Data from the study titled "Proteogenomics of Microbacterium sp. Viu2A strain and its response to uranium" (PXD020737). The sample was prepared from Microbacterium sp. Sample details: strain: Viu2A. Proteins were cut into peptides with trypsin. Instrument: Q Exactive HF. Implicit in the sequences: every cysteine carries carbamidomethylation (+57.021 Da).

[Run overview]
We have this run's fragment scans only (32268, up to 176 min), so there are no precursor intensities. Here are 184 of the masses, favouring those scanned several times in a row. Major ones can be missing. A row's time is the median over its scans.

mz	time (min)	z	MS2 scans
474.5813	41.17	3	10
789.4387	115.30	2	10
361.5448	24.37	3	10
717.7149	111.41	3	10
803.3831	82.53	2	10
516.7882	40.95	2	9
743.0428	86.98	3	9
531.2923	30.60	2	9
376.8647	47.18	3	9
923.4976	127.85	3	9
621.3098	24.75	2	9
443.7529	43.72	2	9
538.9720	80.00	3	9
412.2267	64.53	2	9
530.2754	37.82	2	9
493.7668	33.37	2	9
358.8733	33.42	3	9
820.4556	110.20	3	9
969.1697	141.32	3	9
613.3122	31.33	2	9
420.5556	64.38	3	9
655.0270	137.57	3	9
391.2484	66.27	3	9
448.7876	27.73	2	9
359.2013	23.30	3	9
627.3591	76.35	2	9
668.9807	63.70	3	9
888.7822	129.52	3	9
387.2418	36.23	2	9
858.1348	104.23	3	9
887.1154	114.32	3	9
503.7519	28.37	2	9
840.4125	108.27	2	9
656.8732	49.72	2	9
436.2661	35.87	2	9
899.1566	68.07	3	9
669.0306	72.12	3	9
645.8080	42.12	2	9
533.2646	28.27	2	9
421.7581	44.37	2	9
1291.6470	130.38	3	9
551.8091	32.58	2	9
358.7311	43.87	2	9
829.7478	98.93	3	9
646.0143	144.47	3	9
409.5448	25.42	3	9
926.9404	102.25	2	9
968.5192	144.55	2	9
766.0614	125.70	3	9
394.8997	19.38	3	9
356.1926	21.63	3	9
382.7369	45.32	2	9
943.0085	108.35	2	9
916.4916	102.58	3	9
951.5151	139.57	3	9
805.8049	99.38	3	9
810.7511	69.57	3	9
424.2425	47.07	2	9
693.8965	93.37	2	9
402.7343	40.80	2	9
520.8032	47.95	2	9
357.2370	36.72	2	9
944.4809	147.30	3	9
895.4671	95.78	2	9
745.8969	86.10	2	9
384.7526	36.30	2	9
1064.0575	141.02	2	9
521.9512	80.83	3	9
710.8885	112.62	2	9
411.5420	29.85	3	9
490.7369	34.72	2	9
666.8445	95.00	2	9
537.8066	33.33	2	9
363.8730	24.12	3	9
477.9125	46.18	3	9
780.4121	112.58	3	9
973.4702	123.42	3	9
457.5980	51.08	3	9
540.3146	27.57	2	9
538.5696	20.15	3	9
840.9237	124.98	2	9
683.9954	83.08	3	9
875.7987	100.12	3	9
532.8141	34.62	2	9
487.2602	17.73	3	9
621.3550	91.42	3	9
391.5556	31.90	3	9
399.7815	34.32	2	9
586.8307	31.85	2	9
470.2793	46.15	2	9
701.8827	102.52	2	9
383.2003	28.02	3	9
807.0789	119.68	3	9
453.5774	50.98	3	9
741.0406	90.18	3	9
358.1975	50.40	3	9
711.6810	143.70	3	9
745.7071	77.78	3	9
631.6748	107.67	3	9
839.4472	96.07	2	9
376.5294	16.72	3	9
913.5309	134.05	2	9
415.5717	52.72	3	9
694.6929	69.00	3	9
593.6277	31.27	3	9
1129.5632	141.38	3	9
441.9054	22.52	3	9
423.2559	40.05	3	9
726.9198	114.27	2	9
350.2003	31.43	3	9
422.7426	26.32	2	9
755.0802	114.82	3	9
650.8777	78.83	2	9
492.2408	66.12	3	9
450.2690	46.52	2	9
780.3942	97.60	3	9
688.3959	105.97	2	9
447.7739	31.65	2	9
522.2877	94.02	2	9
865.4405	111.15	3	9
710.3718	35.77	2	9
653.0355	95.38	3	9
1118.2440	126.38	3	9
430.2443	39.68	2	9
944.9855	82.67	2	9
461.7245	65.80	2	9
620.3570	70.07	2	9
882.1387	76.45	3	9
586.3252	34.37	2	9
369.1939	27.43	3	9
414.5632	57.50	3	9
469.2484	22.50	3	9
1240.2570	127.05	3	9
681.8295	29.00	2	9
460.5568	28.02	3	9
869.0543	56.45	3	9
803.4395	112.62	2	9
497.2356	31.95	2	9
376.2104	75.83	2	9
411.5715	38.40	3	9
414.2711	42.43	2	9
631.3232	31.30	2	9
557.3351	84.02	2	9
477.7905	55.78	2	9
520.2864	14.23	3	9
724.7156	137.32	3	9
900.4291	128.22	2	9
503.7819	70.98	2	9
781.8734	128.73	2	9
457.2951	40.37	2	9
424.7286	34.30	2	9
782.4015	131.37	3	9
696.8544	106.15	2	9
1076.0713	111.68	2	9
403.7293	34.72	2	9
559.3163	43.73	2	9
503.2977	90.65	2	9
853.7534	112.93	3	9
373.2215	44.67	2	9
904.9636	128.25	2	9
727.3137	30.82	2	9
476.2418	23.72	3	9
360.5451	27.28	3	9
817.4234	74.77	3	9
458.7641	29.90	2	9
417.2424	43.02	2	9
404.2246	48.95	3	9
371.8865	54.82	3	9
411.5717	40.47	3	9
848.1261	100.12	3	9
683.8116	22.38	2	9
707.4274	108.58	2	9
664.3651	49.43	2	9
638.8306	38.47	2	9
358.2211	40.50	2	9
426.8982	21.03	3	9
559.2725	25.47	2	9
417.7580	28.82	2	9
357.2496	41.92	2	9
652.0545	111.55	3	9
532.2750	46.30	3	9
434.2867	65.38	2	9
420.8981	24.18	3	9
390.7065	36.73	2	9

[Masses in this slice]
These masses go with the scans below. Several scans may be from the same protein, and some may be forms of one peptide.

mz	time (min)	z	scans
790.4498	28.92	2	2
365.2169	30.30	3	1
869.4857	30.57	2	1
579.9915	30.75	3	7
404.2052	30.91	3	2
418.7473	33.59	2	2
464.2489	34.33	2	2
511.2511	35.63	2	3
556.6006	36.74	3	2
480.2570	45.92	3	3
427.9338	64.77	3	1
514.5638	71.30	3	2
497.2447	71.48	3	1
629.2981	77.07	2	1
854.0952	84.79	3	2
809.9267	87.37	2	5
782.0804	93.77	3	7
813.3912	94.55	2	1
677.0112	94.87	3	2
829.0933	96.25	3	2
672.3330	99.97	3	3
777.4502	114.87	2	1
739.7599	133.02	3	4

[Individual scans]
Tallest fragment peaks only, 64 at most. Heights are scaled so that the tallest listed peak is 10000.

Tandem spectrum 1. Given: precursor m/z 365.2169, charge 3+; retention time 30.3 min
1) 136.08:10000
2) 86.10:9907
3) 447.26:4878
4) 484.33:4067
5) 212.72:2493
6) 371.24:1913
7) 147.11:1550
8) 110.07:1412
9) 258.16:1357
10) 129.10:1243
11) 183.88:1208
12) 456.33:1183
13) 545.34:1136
Peptide candidates:
  TRILYGGSVK - very high
From: Triosephosphate isomerase (tpiA, A0AAD3X5J3, Microbacterium maritypicum)
Explained peaks:
1) 136.08:10000 imm Y
2) 86.10:9907 imm L/I
3) 447.26:4878 y5+
4) 484.33:4067 b4+
5) 212.72:2493 unknown
6) 371.24:1913 b3+
7) 147.11:1550 y1+
8) 110.07:1412 unknown
9) 258.16:1357 b2+
10) 129.10:1243 y1-H2O+
11) 183.88:1208 unknown
12) 456.33:1183 a4+
13) 545.34:1136 unknown

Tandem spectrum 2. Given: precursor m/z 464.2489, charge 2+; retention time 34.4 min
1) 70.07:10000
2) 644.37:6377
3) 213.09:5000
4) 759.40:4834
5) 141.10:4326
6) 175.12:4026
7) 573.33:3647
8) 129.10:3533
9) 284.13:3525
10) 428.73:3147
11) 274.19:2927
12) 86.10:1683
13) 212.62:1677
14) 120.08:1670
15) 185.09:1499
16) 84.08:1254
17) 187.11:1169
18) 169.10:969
Peptide candidates:
  APDAGLEVR - very high
From: Aminoglycoside phosphotransferase domain-containing protein (MLI01_17330, A0A4Y4B521, Microbacterium maritypicum)
Explained peaks:
1) 70.07:10000 imm P
2) 644.37:6377 y6+
3) 213.09:5000 internal-PD
4) 759.40:4834 y7+
5) 141.10:4326 a2+
6) 175.12:4026 y1+
7) 573.33:3647 y5+
8) 129.10:3533 unknown
9) 284.13:3525 b3+
10) 428.73:3147 y8++
11) 274.19:2927 y2+
12) 86.10:1683 imm L/I
13) 212.62:1677 unknown
14) 120.08:1670 unknown
15) 185.09:1499 internal-PD-CO
16) 84.08:1254 unknown
17) 187.11:1169 unknown
18) 169.10:969 b2+

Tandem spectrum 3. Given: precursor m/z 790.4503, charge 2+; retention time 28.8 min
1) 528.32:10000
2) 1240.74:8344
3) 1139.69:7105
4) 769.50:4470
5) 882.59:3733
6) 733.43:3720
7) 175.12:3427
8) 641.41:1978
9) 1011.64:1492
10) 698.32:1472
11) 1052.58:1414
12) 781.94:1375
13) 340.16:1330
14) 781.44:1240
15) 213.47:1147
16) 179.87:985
Peptide candidates:
  NPQTGAEIKIPAGKR - very high
From: HU family DNA-binding protein (NMQ05_17290, A0ACD4B633, Microbacterium maritypicum)
Explained peaks:
1) 528.32:10000 y5+
2) 1240.74:8344 y12+
3) 1139.69:7105 y11+
4) 769.50:4470 y7+
5) 882.59:3733 y8+
6) 733.43:3720 y14++
7) 175.12:3427 y1+
8) 641.41:1978 y6+
9) 1011.64:1492 y9+
10) 698.32:1472 b7+
11) 1052.58:1414 b10+
12) 781.94:1375 parent-NH3++
13) 340.16:1330 b3+
14) 781.44:1240 parent-H2O++
15) 213.47:1147 unknown
16) 179.87:985 unknown

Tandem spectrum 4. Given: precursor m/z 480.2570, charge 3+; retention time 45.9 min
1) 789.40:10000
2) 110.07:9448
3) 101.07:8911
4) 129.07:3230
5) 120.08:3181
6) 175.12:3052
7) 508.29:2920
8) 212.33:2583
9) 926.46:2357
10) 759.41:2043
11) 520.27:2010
Peptide candidates:
  GATGILHSGHSVFR - high
From: Nucleoside triphosphate pyrophosphatase (F6W70_15265, A0AAD3ZYX3, Microbacterium maritypicum)
Explained peaks:
1) 789.40:10000 y7+
2) 110.07:9448 imm H
3) 101.07:8911 a2+
4) 129.07:3230 b2+
5) 120.08:3181 imm F
6) 175.12:3052 y1+
7) 508.29:2920 y4+
8) 212.33:2583 unknown
9) 926.46:2357 y8+
10) 759.41:2043 unknown
11) 520.27:2010 y9++

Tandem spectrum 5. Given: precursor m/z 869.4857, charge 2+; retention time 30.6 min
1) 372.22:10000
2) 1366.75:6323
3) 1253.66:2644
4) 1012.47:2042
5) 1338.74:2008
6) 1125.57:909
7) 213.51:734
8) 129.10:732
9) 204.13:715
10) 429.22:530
Peptide candidates:
  TGRNPQTGAEIKIPAGK - high
From: HU family DNA-binding protein (NMQ05_17290, A0ACD4B633, Microbacterium maritypicum)
Explained peaks:
1) 372.22:10000 y4+
2) 1366.75:6323 b13+
3) 1253.66:2644 b12+
4) 1012.47:2042 b10+
5) 1338.74:2008 a13+
6) 1125.57:909 b11+
7) 213.51:734 unknown
8) 129.10:732 y1-H2O+
9) 204.13:715 y2+
10) 429.22:530 b4+

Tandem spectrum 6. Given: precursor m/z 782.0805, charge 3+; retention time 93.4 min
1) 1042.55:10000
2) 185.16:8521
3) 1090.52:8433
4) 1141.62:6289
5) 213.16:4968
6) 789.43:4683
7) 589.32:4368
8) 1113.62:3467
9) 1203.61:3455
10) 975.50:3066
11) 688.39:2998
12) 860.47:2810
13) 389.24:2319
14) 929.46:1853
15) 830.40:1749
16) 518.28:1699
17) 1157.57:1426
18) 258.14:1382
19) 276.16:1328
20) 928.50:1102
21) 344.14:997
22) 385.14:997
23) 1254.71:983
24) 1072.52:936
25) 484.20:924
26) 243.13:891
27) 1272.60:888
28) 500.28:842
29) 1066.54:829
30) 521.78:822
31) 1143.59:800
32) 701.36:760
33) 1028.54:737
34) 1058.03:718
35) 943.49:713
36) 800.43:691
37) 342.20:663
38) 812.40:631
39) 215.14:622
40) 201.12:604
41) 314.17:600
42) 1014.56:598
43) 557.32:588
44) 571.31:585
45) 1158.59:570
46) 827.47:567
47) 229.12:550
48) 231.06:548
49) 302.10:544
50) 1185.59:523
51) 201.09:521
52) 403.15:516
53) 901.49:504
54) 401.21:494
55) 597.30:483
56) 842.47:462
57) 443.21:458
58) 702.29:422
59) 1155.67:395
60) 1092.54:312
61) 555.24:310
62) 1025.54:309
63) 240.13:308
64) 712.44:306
Peptide candidates:
  VLETLRDTNVLDDATVAELEK - very high
From: F0F1 ATP synthase subunit alpha (atpA, A0ACD4B1R8, Microbacterium maritypicum)
Explained peaks:
1) 1042.55:10000 b9+
2) 185.16:8521 a2+
3) 1090.52:8433 y10+
4) 1141.62:6289 b10+
5) 213.16:4968 b2+
6) 789.43:4683 y7+
7) 589.32:4368 y5+
8) 1113.62:3467 a10+
9) 1203.61:3455 y11+
10) 975.50:3066 y9+
11) 688.39:2998 y6+
12) 860.47:2810 y8+
13) 389.24:2319 y3+
14) 929.46:1853 unknown
15) 830.40:1749 unknown
16) 518.28:1699 y4+
17) 1157.57:1426 unknown
18) 258.14:1382 y2-H2O+
19) 276.16:1328 y2+
20) 928.50:1102 b8+
21) 344.14:997 internal-LDD
22) 385.14:997 unknown
23) 1254.71:983 b11+
24) 1072.52:936 y10-H2O+
25) 484.20:924 unknown
26) 243.13:891 internal-LE
27) 1272.60:888 unknown
28) 500.28:842 y4-H2O+
29) 1066.54:829 y19++
30) 521.78:822 b9++
31) 1143.59:800 unknown
32) 701.36:760 unknown
33) 1028.54:737 unknown
34) 1058.03:718 y19-NH3++
35) 943.49:713 unknown
36) 800.43:691 unknown
37) 342.20:663 b3+
38) 812.40:631 unknown
39) 215.14:622 internal-TL
40) 201.12:604 internal-TV
41) 314.17:600 internal-AEL
42) 1014.56:598 a9+
43) 557.32:588 unknown
44) 571.31:585 b10++
45) 1158.59:570 unknown
46) 827.47:567 b7+
47) 229.12:550 internal-LD
48) 231.06:548 internal-DD
49) 302.10:544 internal-DDA
50) 1185.59:523 y11-H2O+
51) 201.09:521 internal-AE
52) 403.15:516 unknown
53) 901.49:504 unknown
54) 401.21:494 unknown
55) 597.30:483 unknown
56) 842.47:462 unknown
57) 443.21:458 unknown
58) 702.29:422 unknown
59) 1155.67:395 unknown
60) 1092.54:312 unknown
61) 555.24:310 unknown
62) 1025.54:309 unknown
63) 240.13:308 unknown
64) 712.44:306 b6+

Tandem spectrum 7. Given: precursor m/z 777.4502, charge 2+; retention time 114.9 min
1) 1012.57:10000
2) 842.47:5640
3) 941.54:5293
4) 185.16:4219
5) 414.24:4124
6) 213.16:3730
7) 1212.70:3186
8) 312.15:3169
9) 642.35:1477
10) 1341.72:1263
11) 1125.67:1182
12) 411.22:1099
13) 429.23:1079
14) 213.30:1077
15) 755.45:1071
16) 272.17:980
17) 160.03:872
Peptide candidates:
  VLESIAVSLLDAAPR - very high
From: Gamma-glutamyl phosphate reductase (proA, A0AAD4A0K4, Microbacterium maritypicum)
Explained peaks:
1) 1012.57:10000 y10+
2) 842.47:5640 y8+
3) 941.54:5293 y9+
4) 185.16:4219 a2+
5) 414.24:4124 y4+
6) 213.16:3730 b2+
7) 1212.70:3186 y12+
8) 312.15:3169 unknown
9) 642.35:1477 y6+
10) 1341.72:1263 y13+
11) 1125.67:1182 y11+
12) 411.22:1099 b4-H2O+
13) 429.23:1079 b4+
14) 213.30:1077 unknown
15) 755.45:1071 y7+
16) 272.17:980 y2+
17) 160.03:872 unknown

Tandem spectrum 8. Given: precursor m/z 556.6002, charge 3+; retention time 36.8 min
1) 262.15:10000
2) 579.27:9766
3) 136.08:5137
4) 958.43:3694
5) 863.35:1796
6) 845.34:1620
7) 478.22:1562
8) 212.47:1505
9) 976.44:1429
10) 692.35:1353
Peptide candidates:
  YSTGHTESIITTDSR - high
From: Gamma-glutamyl phosphate reductase (proA, A0AAD4A0K4, Microbacterium maritypicum)
Explained peaks:
1) 262.15:10000 y2+
2) 579.27:9766 y5+
3) 136.08:5137 imm Y
4) 958.43:3694 b9-H2O+
5) 863.35:1796 b8+
6) 845.34:1620 b8-H2O+
7) 478.22:1562 y4+
8) 212.47:1505 unknown
9) 976.44:1429 b9+
10) 692.35:1353 y6+

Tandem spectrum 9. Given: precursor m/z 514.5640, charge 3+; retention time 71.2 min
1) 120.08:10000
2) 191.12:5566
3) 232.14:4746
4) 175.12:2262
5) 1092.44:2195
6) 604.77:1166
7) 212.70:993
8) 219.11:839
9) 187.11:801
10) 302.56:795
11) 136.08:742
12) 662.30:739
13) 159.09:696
Peptide candidates:
  AFDGEWADRFDGR - high
From: tRNA (guanine-N(7)-)-methyltransferase (trmB, A0AAD3X485, Microbacterium maritypicum)
Explained peaks:
1) 120.08:10000 imm F
2) 191.12:5566 a2+
3) 232.14:4746 y2+
4) 175.12:2262 y1+
5) 1092.44:2195 unknown
6) 604.77:1166 y10++
7) 212.70:993 unknown
8) 219.11:839 b2+
9) 187.11:801 unknown
10) 302.56:795 unknown
11) 136.08:742 unknown
12) 662.30:739 y11++
13) 159.09:696 imm W

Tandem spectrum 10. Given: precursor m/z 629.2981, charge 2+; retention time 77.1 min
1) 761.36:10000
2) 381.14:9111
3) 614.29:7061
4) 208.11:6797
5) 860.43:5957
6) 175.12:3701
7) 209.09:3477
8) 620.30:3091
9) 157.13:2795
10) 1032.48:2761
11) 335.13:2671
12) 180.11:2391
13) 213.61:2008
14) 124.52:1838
Peptide candidates:
  QPGDVFFYER - very high
From: DNA gyrase subunit B (gyrB, A0A4Y4B511, Microbacterium maritypicum)
Explained peaks:
1) 761.36:10000 y5+
2) 381.14:9111 b4-NH3+
3) 614.29:7061 y4+
4) 208.11:6797 b2-H2O+
5) 860.43:5957 y6+
6) 175.12:3701 y1+
7) 209.09:3477 b2-NH3+
8) 620.30:3091 parent-H2O++
9) 157.13:2795 unknown
10) 1032.48:2761 y8+
11) 335.13:2671 unknown
12) 180.11:2391 unknown
13) 213.61:2008 unknown
14) 124.52:1838 unknown

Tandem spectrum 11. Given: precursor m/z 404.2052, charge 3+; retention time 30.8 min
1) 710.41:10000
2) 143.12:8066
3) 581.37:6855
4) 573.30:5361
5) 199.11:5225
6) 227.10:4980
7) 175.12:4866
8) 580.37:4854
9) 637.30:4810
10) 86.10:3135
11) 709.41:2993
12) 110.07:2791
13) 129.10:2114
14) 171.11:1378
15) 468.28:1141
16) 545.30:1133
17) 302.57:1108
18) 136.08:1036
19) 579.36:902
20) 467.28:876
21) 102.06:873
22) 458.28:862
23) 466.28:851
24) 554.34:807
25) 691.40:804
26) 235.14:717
Peptide candidates: none found

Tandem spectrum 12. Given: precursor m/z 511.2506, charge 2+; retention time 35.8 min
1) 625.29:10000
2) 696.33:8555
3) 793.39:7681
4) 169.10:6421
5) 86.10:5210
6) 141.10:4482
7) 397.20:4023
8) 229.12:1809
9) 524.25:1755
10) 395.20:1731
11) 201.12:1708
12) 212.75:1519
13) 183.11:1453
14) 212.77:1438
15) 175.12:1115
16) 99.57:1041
Peptide candidates:
  LDPATEYGR - very high
From: tRNA (guanine-N(7)-)-methyltransferase (trmB, A0AAD3X485, Microbacterium maritypicum)
Explained peaks:
1) 625.29:10000 y5+
2) 696.33:8555 y6+
3) 793.39:7681 y7+
4) 169.10:6421 internal-PA
5) 86.10:5210 imm L/I
6) 141.10:4482 internal-PA-CO
7) 397.20:4023 y7++
8) 229.12:1809 b2+
9) 524.25:1755 y4+
10) 395.20:1731 y3+
11) 201.12:1708 a2+
12) 212.75:1519 unknown
13) 183.11:1453 unknown
14) 212.77:1438 unknown
15) 175.12:1115 y1+
16) 99.57:1041 unknown

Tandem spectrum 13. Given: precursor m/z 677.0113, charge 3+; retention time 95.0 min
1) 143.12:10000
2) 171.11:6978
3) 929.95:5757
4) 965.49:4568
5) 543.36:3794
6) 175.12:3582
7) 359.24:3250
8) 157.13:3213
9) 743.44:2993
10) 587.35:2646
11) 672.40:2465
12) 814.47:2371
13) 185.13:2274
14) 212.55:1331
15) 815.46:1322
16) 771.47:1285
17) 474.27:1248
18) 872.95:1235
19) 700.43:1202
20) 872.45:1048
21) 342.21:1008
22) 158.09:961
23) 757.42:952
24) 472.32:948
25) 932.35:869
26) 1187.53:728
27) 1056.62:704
Peptide candidates:
  VADDDETARELAAEAIALR - very high
From: Aminoglycoside phosphotransferase domain-containing protein (MLI01_17330, A0A4Y4B521, Microbacterium maritypicum)
Explained peaks:
1) 143.12:10000 a2+
2) 171.11:6978 b2+
3) 929.95:5757 y17++
4) 965.49:4568 y18++
5) 543.36:3794 y5+
6) 175.12:3582 y1+
7) 359.24:3250 y3+
8) 157.13:3213 internal-LA-CO
9) 743.44:2993 y7+
10) 587.35:2646 unknown
11) 672.40:2465 y6+
12) 814.47:2371 y8+
13) 185.13:2274 internal-LA
14) 212.55:1331 unknown
15) 815.46:1322 unknown
16) 771.47:1285 unknown
17) 474.27:1248 unknown
18) 872.95:1235 y16++ iso1
19) 700.43:1202 unknown
20) 872.45:1048 y16++
21) 342.21:1008 y3-NH3+
22) 158.09:961 y1-NH3+
23) 757.42:952 y14++
24) 472.32:948 y4+
25) 932.35:869 unknown
26) 1187.53:728 unknown
27) 1056.62:704 y10+

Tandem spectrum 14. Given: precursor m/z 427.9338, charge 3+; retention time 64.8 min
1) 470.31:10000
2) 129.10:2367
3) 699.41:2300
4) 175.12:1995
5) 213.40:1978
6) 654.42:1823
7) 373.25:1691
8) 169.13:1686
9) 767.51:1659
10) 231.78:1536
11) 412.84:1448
Peptide candidates:
  IGTDKLALPVVR - very high
From: Polysaccharide deacetylase family protein (F6W70_15175, A0AAD3ZYP8, Microbacterium maritypicum)
Explained peaks:
1) 470.31:10000 y4+
2) 129.10:2367 unknown
3) 699.41:2300 b7+
4) 175.12:1995 y1+
5) 213.40:1978 unknown
6) 654.42:1823 y6+
7) 373.25:1691 y3+
8) 169.13:1686 unknown
9) 767.51:1659 y7+
10) 231.78:1536 unknown
11) 412.84:1448 unknown

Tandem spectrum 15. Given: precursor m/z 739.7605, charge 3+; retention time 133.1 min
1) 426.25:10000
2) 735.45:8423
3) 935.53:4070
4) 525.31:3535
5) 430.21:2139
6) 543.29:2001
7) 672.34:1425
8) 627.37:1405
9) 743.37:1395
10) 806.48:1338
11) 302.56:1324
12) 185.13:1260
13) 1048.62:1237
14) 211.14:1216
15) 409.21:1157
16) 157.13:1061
Peptide candidates:
  ALVTELLPGFQIEAPLVPPGR - high
From: Aminoglycoside phosphotransferase domain-containing protein (MLI01_17330, A0A4Y4B521, Microbacterium maritypicum)
Explained peaks:
1) 426.25:10000 y4+
2) 735.45:8423 y7+
3) 935.53:4070 y9+
4) 525.31:3535 y5+
5) 430.21:2139 internal-PGFQ
6) 543.29:2001 internal-PGFQI
7) 672.34:1425 internal-PGFQIE
8) 627.37:1405 b6+
9) 743.37:1395 unknown
10) 806.48:1338 y8+
11) 302.56:1324 unknown
12) 185.13:1260 b2+
13) 1048.62:1237 y10+
14) 211.14:1216 internal-LP
15) 409.21:1157 y4-NH3+
16) 157.13:1061 a2+

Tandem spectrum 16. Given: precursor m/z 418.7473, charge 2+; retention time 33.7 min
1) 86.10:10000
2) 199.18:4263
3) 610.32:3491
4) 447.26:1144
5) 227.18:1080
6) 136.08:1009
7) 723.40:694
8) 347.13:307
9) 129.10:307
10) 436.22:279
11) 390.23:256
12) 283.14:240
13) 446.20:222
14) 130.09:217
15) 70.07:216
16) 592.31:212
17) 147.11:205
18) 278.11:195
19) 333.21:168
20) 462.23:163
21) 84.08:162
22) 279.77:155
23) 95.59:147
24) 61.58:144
Peptide candidates:
  ILYGGSVK - very high
From: Triosephosphate isomerase (tpiA, A0AAD3X5J3, Microbacterium maritypicum)
Explained peaks:
1) 86.10:10000 imm L/I
2) 199.18:4263 a2+
3) 610.32:3491 y6+
4) 447.26:1144 b4+
5) 227.18:1080 b2+
6) 136.08:1009 imm Y
7) 723.40:694 y7+
8) 347.13:307 unknown
9) 129.10:307 y1-H2O+
10) 436.22:279 unknown
11) 390.23:256 b3+
12) 283.14:240 unknown
13) 446.20:222 unknown
14) 130.09:217 y1-NH3+
15) 70.07:216 unknown
16) 592.31:212 y6-H2O+
17) 147.11:205 y1+
18) 278.11:195 internal-YGG
19) 333.21:168 y3+
20) 462.23:163 unknown
21) 84.08:162 imm K-NH3
22) 279.77:155 unknown
23) 95.59:147 unknown
24) 61.58:144 unknown

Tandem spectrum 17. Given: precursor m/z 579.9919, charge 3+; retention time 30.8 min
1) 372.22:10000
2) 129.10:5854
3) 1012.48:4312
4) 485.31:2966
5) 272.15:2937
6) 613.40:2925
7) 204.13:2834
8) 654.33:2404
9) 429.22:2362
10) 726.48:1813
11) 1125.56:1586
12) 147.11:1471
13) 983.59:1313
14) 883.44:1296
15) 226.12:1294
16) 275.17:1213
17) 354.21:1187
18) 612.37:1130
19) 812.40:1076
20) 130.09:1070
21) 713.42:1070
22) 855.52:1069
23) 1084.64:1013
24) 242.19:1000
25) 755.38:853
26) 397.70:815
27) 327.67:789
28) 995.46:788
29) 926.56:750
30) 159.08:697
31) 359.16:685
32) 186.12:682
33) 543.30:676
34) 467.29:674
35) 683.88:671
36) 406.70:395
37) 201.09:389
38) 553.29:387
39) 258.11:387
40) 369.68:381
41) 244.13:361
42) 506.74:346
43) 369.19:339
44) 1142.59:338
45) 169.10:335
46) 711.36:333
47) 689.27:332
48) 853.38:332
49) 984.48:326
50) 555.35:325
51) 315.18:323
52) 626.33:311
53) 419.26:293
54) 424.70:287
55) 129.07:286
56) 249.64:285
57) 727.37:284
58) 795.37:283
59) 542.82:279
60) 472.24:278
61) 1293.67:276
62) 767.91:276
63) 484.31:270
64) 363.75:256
The same neutral mass as scan 5, at another charge and at about the same time. The peaks in common include scan 5's b4+, b10+, b11+, y2+ and y4+.
Peptide candidates:
  TGRNPQTGAEIKIPAGK - very high
From: HU family DNA-binding protein (NMQ05_17290, A0ACD4B633, Microbacterium maritypicum)
Explained peaks:
1) 372.22:10000 y4+
2) 129.10:5854 y1-H2O+
3) 1012.48:4312 b10+
4) 485.31:2966 y5+
5) 272.15:2937 unknown
6) 613.40:2925 y6+
7) 204.13:2834 y2+
8) 654.33:2404 b6+
9) 429.22:2362 b4+
10) 726.48:1813 y7+
11) 1125.56:1586 b11+
12) 147.11:1471 y1+
13) 983.59:1313 y10+
14) 883.44:1296 b9+
15) 226.12:1294 internal-PQ
16) 275.17:1213 y3+
17) 354.21:1187 y4-H2O+
18) 612.37:1130 unknown
19) 812.40:1076 b8+
20) 130.09:1070 y1-NH3+
21) 713.42:1070 unknown
22) 855.52:1069 y8+
23) 1084.64:1013 y11+
24) 242.19:1000 internal-IK
25) 755.38:853 b7+
26) 397.70:815 b8-H2O++
27) 327.67:789 b6++
28) 995.46:788 b10-NH3+
29) 926.56:750 y9+
30) 159.08:697 b2+
31) 359.16:685 internal-TGAE
32) 186.12:682 y2-H2O+
33) 543.30:676 unknown
34) 467.29:674 unknown
35) 683.88:671 b13++
36) 406.70:395 b8++
37) 201.09:389 internal-AE
38) 553.29:387 unknown
39) 258.11:387 internal-GAE
40) 369.68:381 b7-NH3++
41) 244.13:361 unknown
42) 506.74:346 b10++
43) 369.19:339 b7-H2O++
44) 1142.59:338 unknown
45) 169.10:335 internal-PA
46) 711.36:333 unknown
47) 689.27:332 unknown
48) 853.38:332 unknown
49) 984.48:326 a10+
50) 555.35:325 unknown
51) 315.18:323 b3+
52) 626.33:311 a6+
53) 419.26:293 y8-H2O++
54) 424.70:287 unknown
55) 129.07:286 internal-GA
56) 249.64:285 unknown
57) 727.37:284 unknown
58) 795.37:283 b8-NH3+
59) 542.82:279 y11++
60) 472.24:278 unknown
61) 1293.67:276 unknown
62) 767.91:276 b15++
63) 484.31:270 internal-EIKI
64) 363.75:256 y7++

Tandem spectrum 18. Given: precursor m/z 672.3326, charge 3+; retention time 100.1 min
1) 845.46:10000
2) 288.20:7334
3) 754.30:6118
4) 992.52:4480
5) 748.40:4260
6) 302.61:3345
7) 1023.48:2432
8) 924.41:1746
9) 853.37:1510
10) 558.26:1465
Peptide candidates:
  HEDGSVEVAVFPPFTDIR - high
From: Triosephosphate isomerase (tpiA, A0AAD3X5J3, Microbacterium maritypicum)
Explained peaks:
1) 845.46:10000 y7+
2) 288.20:7334 y2+
3) 754.30:6118 b7+
4) 992.52:4480 y8+
5) 748.40:4260 y6+
6) 302.61:3345 unknown
7) 1023.48:2432 b10+
8) 924.41:1746 b9+
9) 853.37:1510 b8+
10) 558.26:1465 internal-PPFTD

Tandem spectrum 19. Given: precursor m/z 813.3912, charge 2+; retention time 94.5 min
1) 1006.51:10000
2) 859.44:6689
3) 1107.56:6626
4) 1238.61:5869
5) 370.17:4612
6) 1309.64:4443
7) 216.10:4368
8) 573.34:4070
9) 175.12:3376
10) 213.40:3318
Peptide candidates:
  TNTAMTFGNDVLWR - very high
From: Demethylmenaquinone methyltransferase (menG, A0AAD3X311, Microbacterium maritypicum)
Explained peaks:
1) 1006.51:10000 y8+
2) 859.44:6689 y7+
3) 1107.56:6626 y9+
4) 1238.61:5869 y10+
5) 370.17:4612 b4-H2O+
6) 1309.64:4443 y11+
7) 216.10:4368 b2+
8) 573.34:4070 y4+
9) 175.12:3376 y1+
10) 213.40:3318 unknown

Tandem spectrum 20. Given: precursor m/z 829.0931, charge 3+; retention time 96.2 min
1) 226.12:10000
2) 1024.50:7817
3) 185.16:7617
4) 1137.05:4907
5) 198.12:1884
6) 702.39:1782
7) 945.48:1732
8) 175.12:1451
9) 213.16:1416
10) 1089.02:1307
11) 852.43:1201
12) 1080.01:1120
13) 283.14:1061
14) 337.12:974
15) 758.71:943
Peptide candidates:
  VLPQGTWAEVDRGTWSPSPVFR - high
From: Phosphoribosylformylglycinamidine cyclo-ligase (purM, A0A4Y4B8Z0, Microbacterium maritypicum)
Explained peaks:
1) 226.12:10000 internal-PQ
2) 1024.50:7817 y18++
3) 185.16:7617 a2+
4) 1137.05:4907 y20++
5) 198.12:1884 internal-PQ-CO
6) 702.39:1782 y6+
7) 945.48:1732 y16++
8) 175.12:1451 y1+
9) 213.16:1416 b2+
10) 1089.02:1307 unknown
11) 852.43:1201 y15++
12) 1080.01:1120 y19-NH3++
13) 283.14:1061 internal-PQG
14) 337.12:974 unknown
15) 758.71:943 unknown

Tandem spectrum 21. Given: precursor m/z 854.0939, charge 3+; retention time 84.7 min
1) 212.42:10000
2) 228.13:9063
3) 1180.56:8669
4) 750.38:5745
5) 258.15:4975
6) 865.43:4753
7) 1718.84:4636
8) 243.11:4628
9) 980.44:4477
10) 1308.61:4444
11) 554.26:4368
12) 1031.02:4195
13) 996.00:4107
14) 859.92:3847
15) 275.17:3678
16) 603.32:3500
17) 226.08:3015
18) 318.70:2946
Peptide candidates:
  SAVQNAGLTPEAIQTVDDFGRDGAK - high
From: Gamma-glutamyl phosphate reductase (proA, A0AAD4A0K4, Microbacterium maritypicum)
Explained peaks:
1) 212.42:10000 unknown
2) 228.13:9063 internal-VQ
3) 1180.56:8669 y11+
4) 750.38:5745 y7+
5) 258.15:4975 b3+
6) 865.43:4753 y8+
7) 1718.84:4636 y16+
8) 243.11:4628 internal-QN
9) 980.44:4477 y9+
10) 1308.61:4444 y12+
11) 554.26:4368 b6-NH3+
12) 1031.02:4195 y20++
13) 996.00:4107 unknown
14) 859.92:3847 y16++
15) 275.17:3678 y3+
16) 603.32:3500 y6+
17) 226.08:3015 unknown
18) 318.70:2946 unknown

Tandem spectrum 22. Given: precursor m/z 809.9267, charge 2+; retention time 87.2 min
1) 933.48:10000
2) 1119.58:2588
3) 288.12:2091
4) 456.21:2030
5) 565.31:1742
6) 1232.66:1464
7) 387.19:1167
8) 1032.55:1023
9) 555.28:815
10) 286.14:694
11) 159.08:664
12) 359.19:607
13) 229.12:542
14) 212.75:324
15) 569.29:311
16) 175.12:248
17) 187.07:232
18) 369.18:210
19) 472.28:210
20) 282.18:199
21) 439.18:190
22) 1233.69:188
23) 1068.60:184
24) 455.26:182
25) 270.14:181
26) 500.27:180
Peptide candidates:
  TGEVLSVPVGDGYLGR - very high
From: F0F1 ATP synthase subunit alpha (atpA, A0ACD4B1R8, Microbacterium maritypicum)
Explained peaks:
1) 933.48:10000 y9+
2) 1119.58:2588 y11+
3) 288.12:2091 b3+
4) 456.21:2030 unknown
5) 565.31:1742 y5+
6) 1232.66:1464 y12+
7) 387.19:1167 b4+
8) 1032.55:1023 y10+
9) 555.28:815 unknown
10) 286.14:694 internal-GEV
11) 159.08:664 b2+
12) 359.19:607 a4+
13) 229.12:542 internal-EV
14) 212.75:324 unknown
15) 569.29:311 b6-H2O+
16) 175.12:248 y1+
17) 187.07:232 internal-GE
18) 369.18:210 b4-H2O+
19) 472.28:210 a5+
20) 282.18:199 unknown
21) 439.18:190 unknown
22) 1233.69:188 unknown
23) 1068.60:184 unknown
24) 455.26:182 unknown
25) 270.14:181 unknown
26) 500.27:180 b5+

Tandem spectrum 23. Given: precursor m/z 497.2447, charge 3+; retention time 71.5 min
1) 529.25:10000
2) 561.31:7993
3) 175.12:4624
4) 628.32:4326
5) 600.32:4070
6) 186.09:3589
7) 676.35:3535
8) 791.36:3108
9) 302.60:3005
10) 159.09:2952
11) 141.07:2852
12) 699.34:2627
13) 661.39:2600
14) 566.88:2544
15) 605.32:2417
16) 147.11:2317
Peptide candidates:
  WRDAVADDSLWR - very high
From: Aminoglycoside phosphotransferase domain-containing protein (MLI01_17330, A0A4Y4B521, Microbacterium maritypicum)
Explained peaks:
1) 529.25:10000 b4+
2) 561.31:7993 y4+
3) 175.12:4624 y1+
4) 628.32:4326 b5+
5) 600.32:4070 a5+
6) 186.09:3589 unknown
7) 676.35:3535 y5+
8) 791.36:3108 y6+
9) 302.60:3005 unknown
10) 159.09:2952 imm W
11) 141.07:2852 unknown
12) 699.34:2627 unknown
13) 661.39:2600 unknown
14) 566.88:2544 unknown
15) 605.32:2417 unknown
16) 147.11:2317 unknown

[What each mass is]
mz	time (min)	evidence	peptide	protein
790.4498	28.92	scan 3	NPQTGAEIKIPAGKR	HU family DNA-binding protein (A0ACD4B633)
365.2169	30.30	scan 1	TRILYGGSVK	tpiA
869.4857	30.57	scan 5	TGRNPQTGAEIKIPAGK	HU family DNA-binding protein (A0ACD4B633)
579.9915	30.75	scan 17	TGRNPQTGAEIKIPAGK	HU family DNA-binding protein (A0ACD4B633)
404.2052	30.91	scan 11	unknown	-
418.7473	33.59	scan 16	ILYGGSVK	tpiA
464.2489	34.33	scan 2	APDAGLEVR	Aminoglycoside phosphotransferase domain-containing protein (A0A4Y4B521)
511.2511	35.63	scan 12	LDPATEYGR	trmB
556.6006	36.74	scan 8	YSTGHTESIITTDSR	proA
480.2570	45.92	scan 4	GATGILHSGHSVFR	Nucleoside triphosphate pyrophosphatase (A0AAD3ZYX3)
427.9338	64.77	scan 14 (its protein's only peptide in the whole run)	IGTDKLALPVVR	Polysaccharide deacetylase family protein (A0AAD3ZYP8) (rests on one peptide)
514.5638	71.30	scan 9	AFDGEWADRFDGR	trmB
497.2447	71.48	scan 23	WRDAVADDSLWR	Aminoglycoside phosphotransferase domain-containing protein (A0A4Y4B521)
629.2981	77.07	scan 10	QPGDVFFYER	gyrB
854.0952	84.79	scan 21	SAVQNAGLTPEAIQTVDDFGRDGAK	proA
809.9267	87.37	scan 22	TGEVLSVPVGDGYLGR	atpA
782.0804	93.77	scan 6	VLETLRDTNVLDDATVAELEK	atpA
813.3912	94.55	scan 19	TNTAMTFGNDVLWR	menG
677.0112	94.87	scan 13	VADDDETARELAAEAIALR	Aminoglycoside phosphotransferase domain-containing protein (A0A4Y4B521)
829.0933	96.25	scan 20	VLPQGTWAEVDRGTWSPSPVFR	purM
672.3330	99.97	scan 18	HEDGSVEVAVFPPFTDIR	tpiA
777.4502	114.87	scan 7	VLESIAVSLLDAAPR	proA
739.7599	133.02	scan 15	ALVTELLPGFQIEAPLVPPGR	Aminoglycoside phosphotransferase domain-containing protein (A0A4Y4B521)

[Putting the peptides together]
- Scans 1, 16 and 18: 3 peptides of Triosephosphate isomerase (tpiA, A0AAD3X5J3, Microbacterium maritypicum). These scans cover residues 39-56 and 214-223 of its 263 residues.
- Scans 2, 13, 15 and 23: 4 peptides of Aminoglycoside phosphotransferase domain-containing protein (MLI01_17330, A0A4Y4B521, Microbacterium maritypicum). These scans cover residues 76-94, 122-142, 201-212 and 281-289 of its 477 residues.
- Scans 3, 5 and 17: 2 peptides of HU family DNA-binding protein (NMQ05_17290, A0ACD4B633, Microbacterium maritypicum). These scans cover residues 64-81 of its 95 residues.
- Scans 6 and 22: 2 peptides of F0F1 ATP synthase subunit alpha (atpA, A0ACD4B1R8, Microbacterium maritypicum). These scans cover residues 95-110 and 482-502 of its 546 residues.
- Scans 7, 8 and 21: 3 peptides of Gamma-glutamyl phosphate reductase (proA, A0AAD4A0K4, Microbacterium maritypicum). These scans cover residues 31-45, 165-189 and 336-350 of its 417 residues.
- Scans 9 and 12: 2 peptides of tRNA (guanine-N(7)-)-methyltransferase (trmB, A0AAD3X485, Microbacterium maritypicum). These scans cover residues 55-63 and 202-214 of its 241 residues.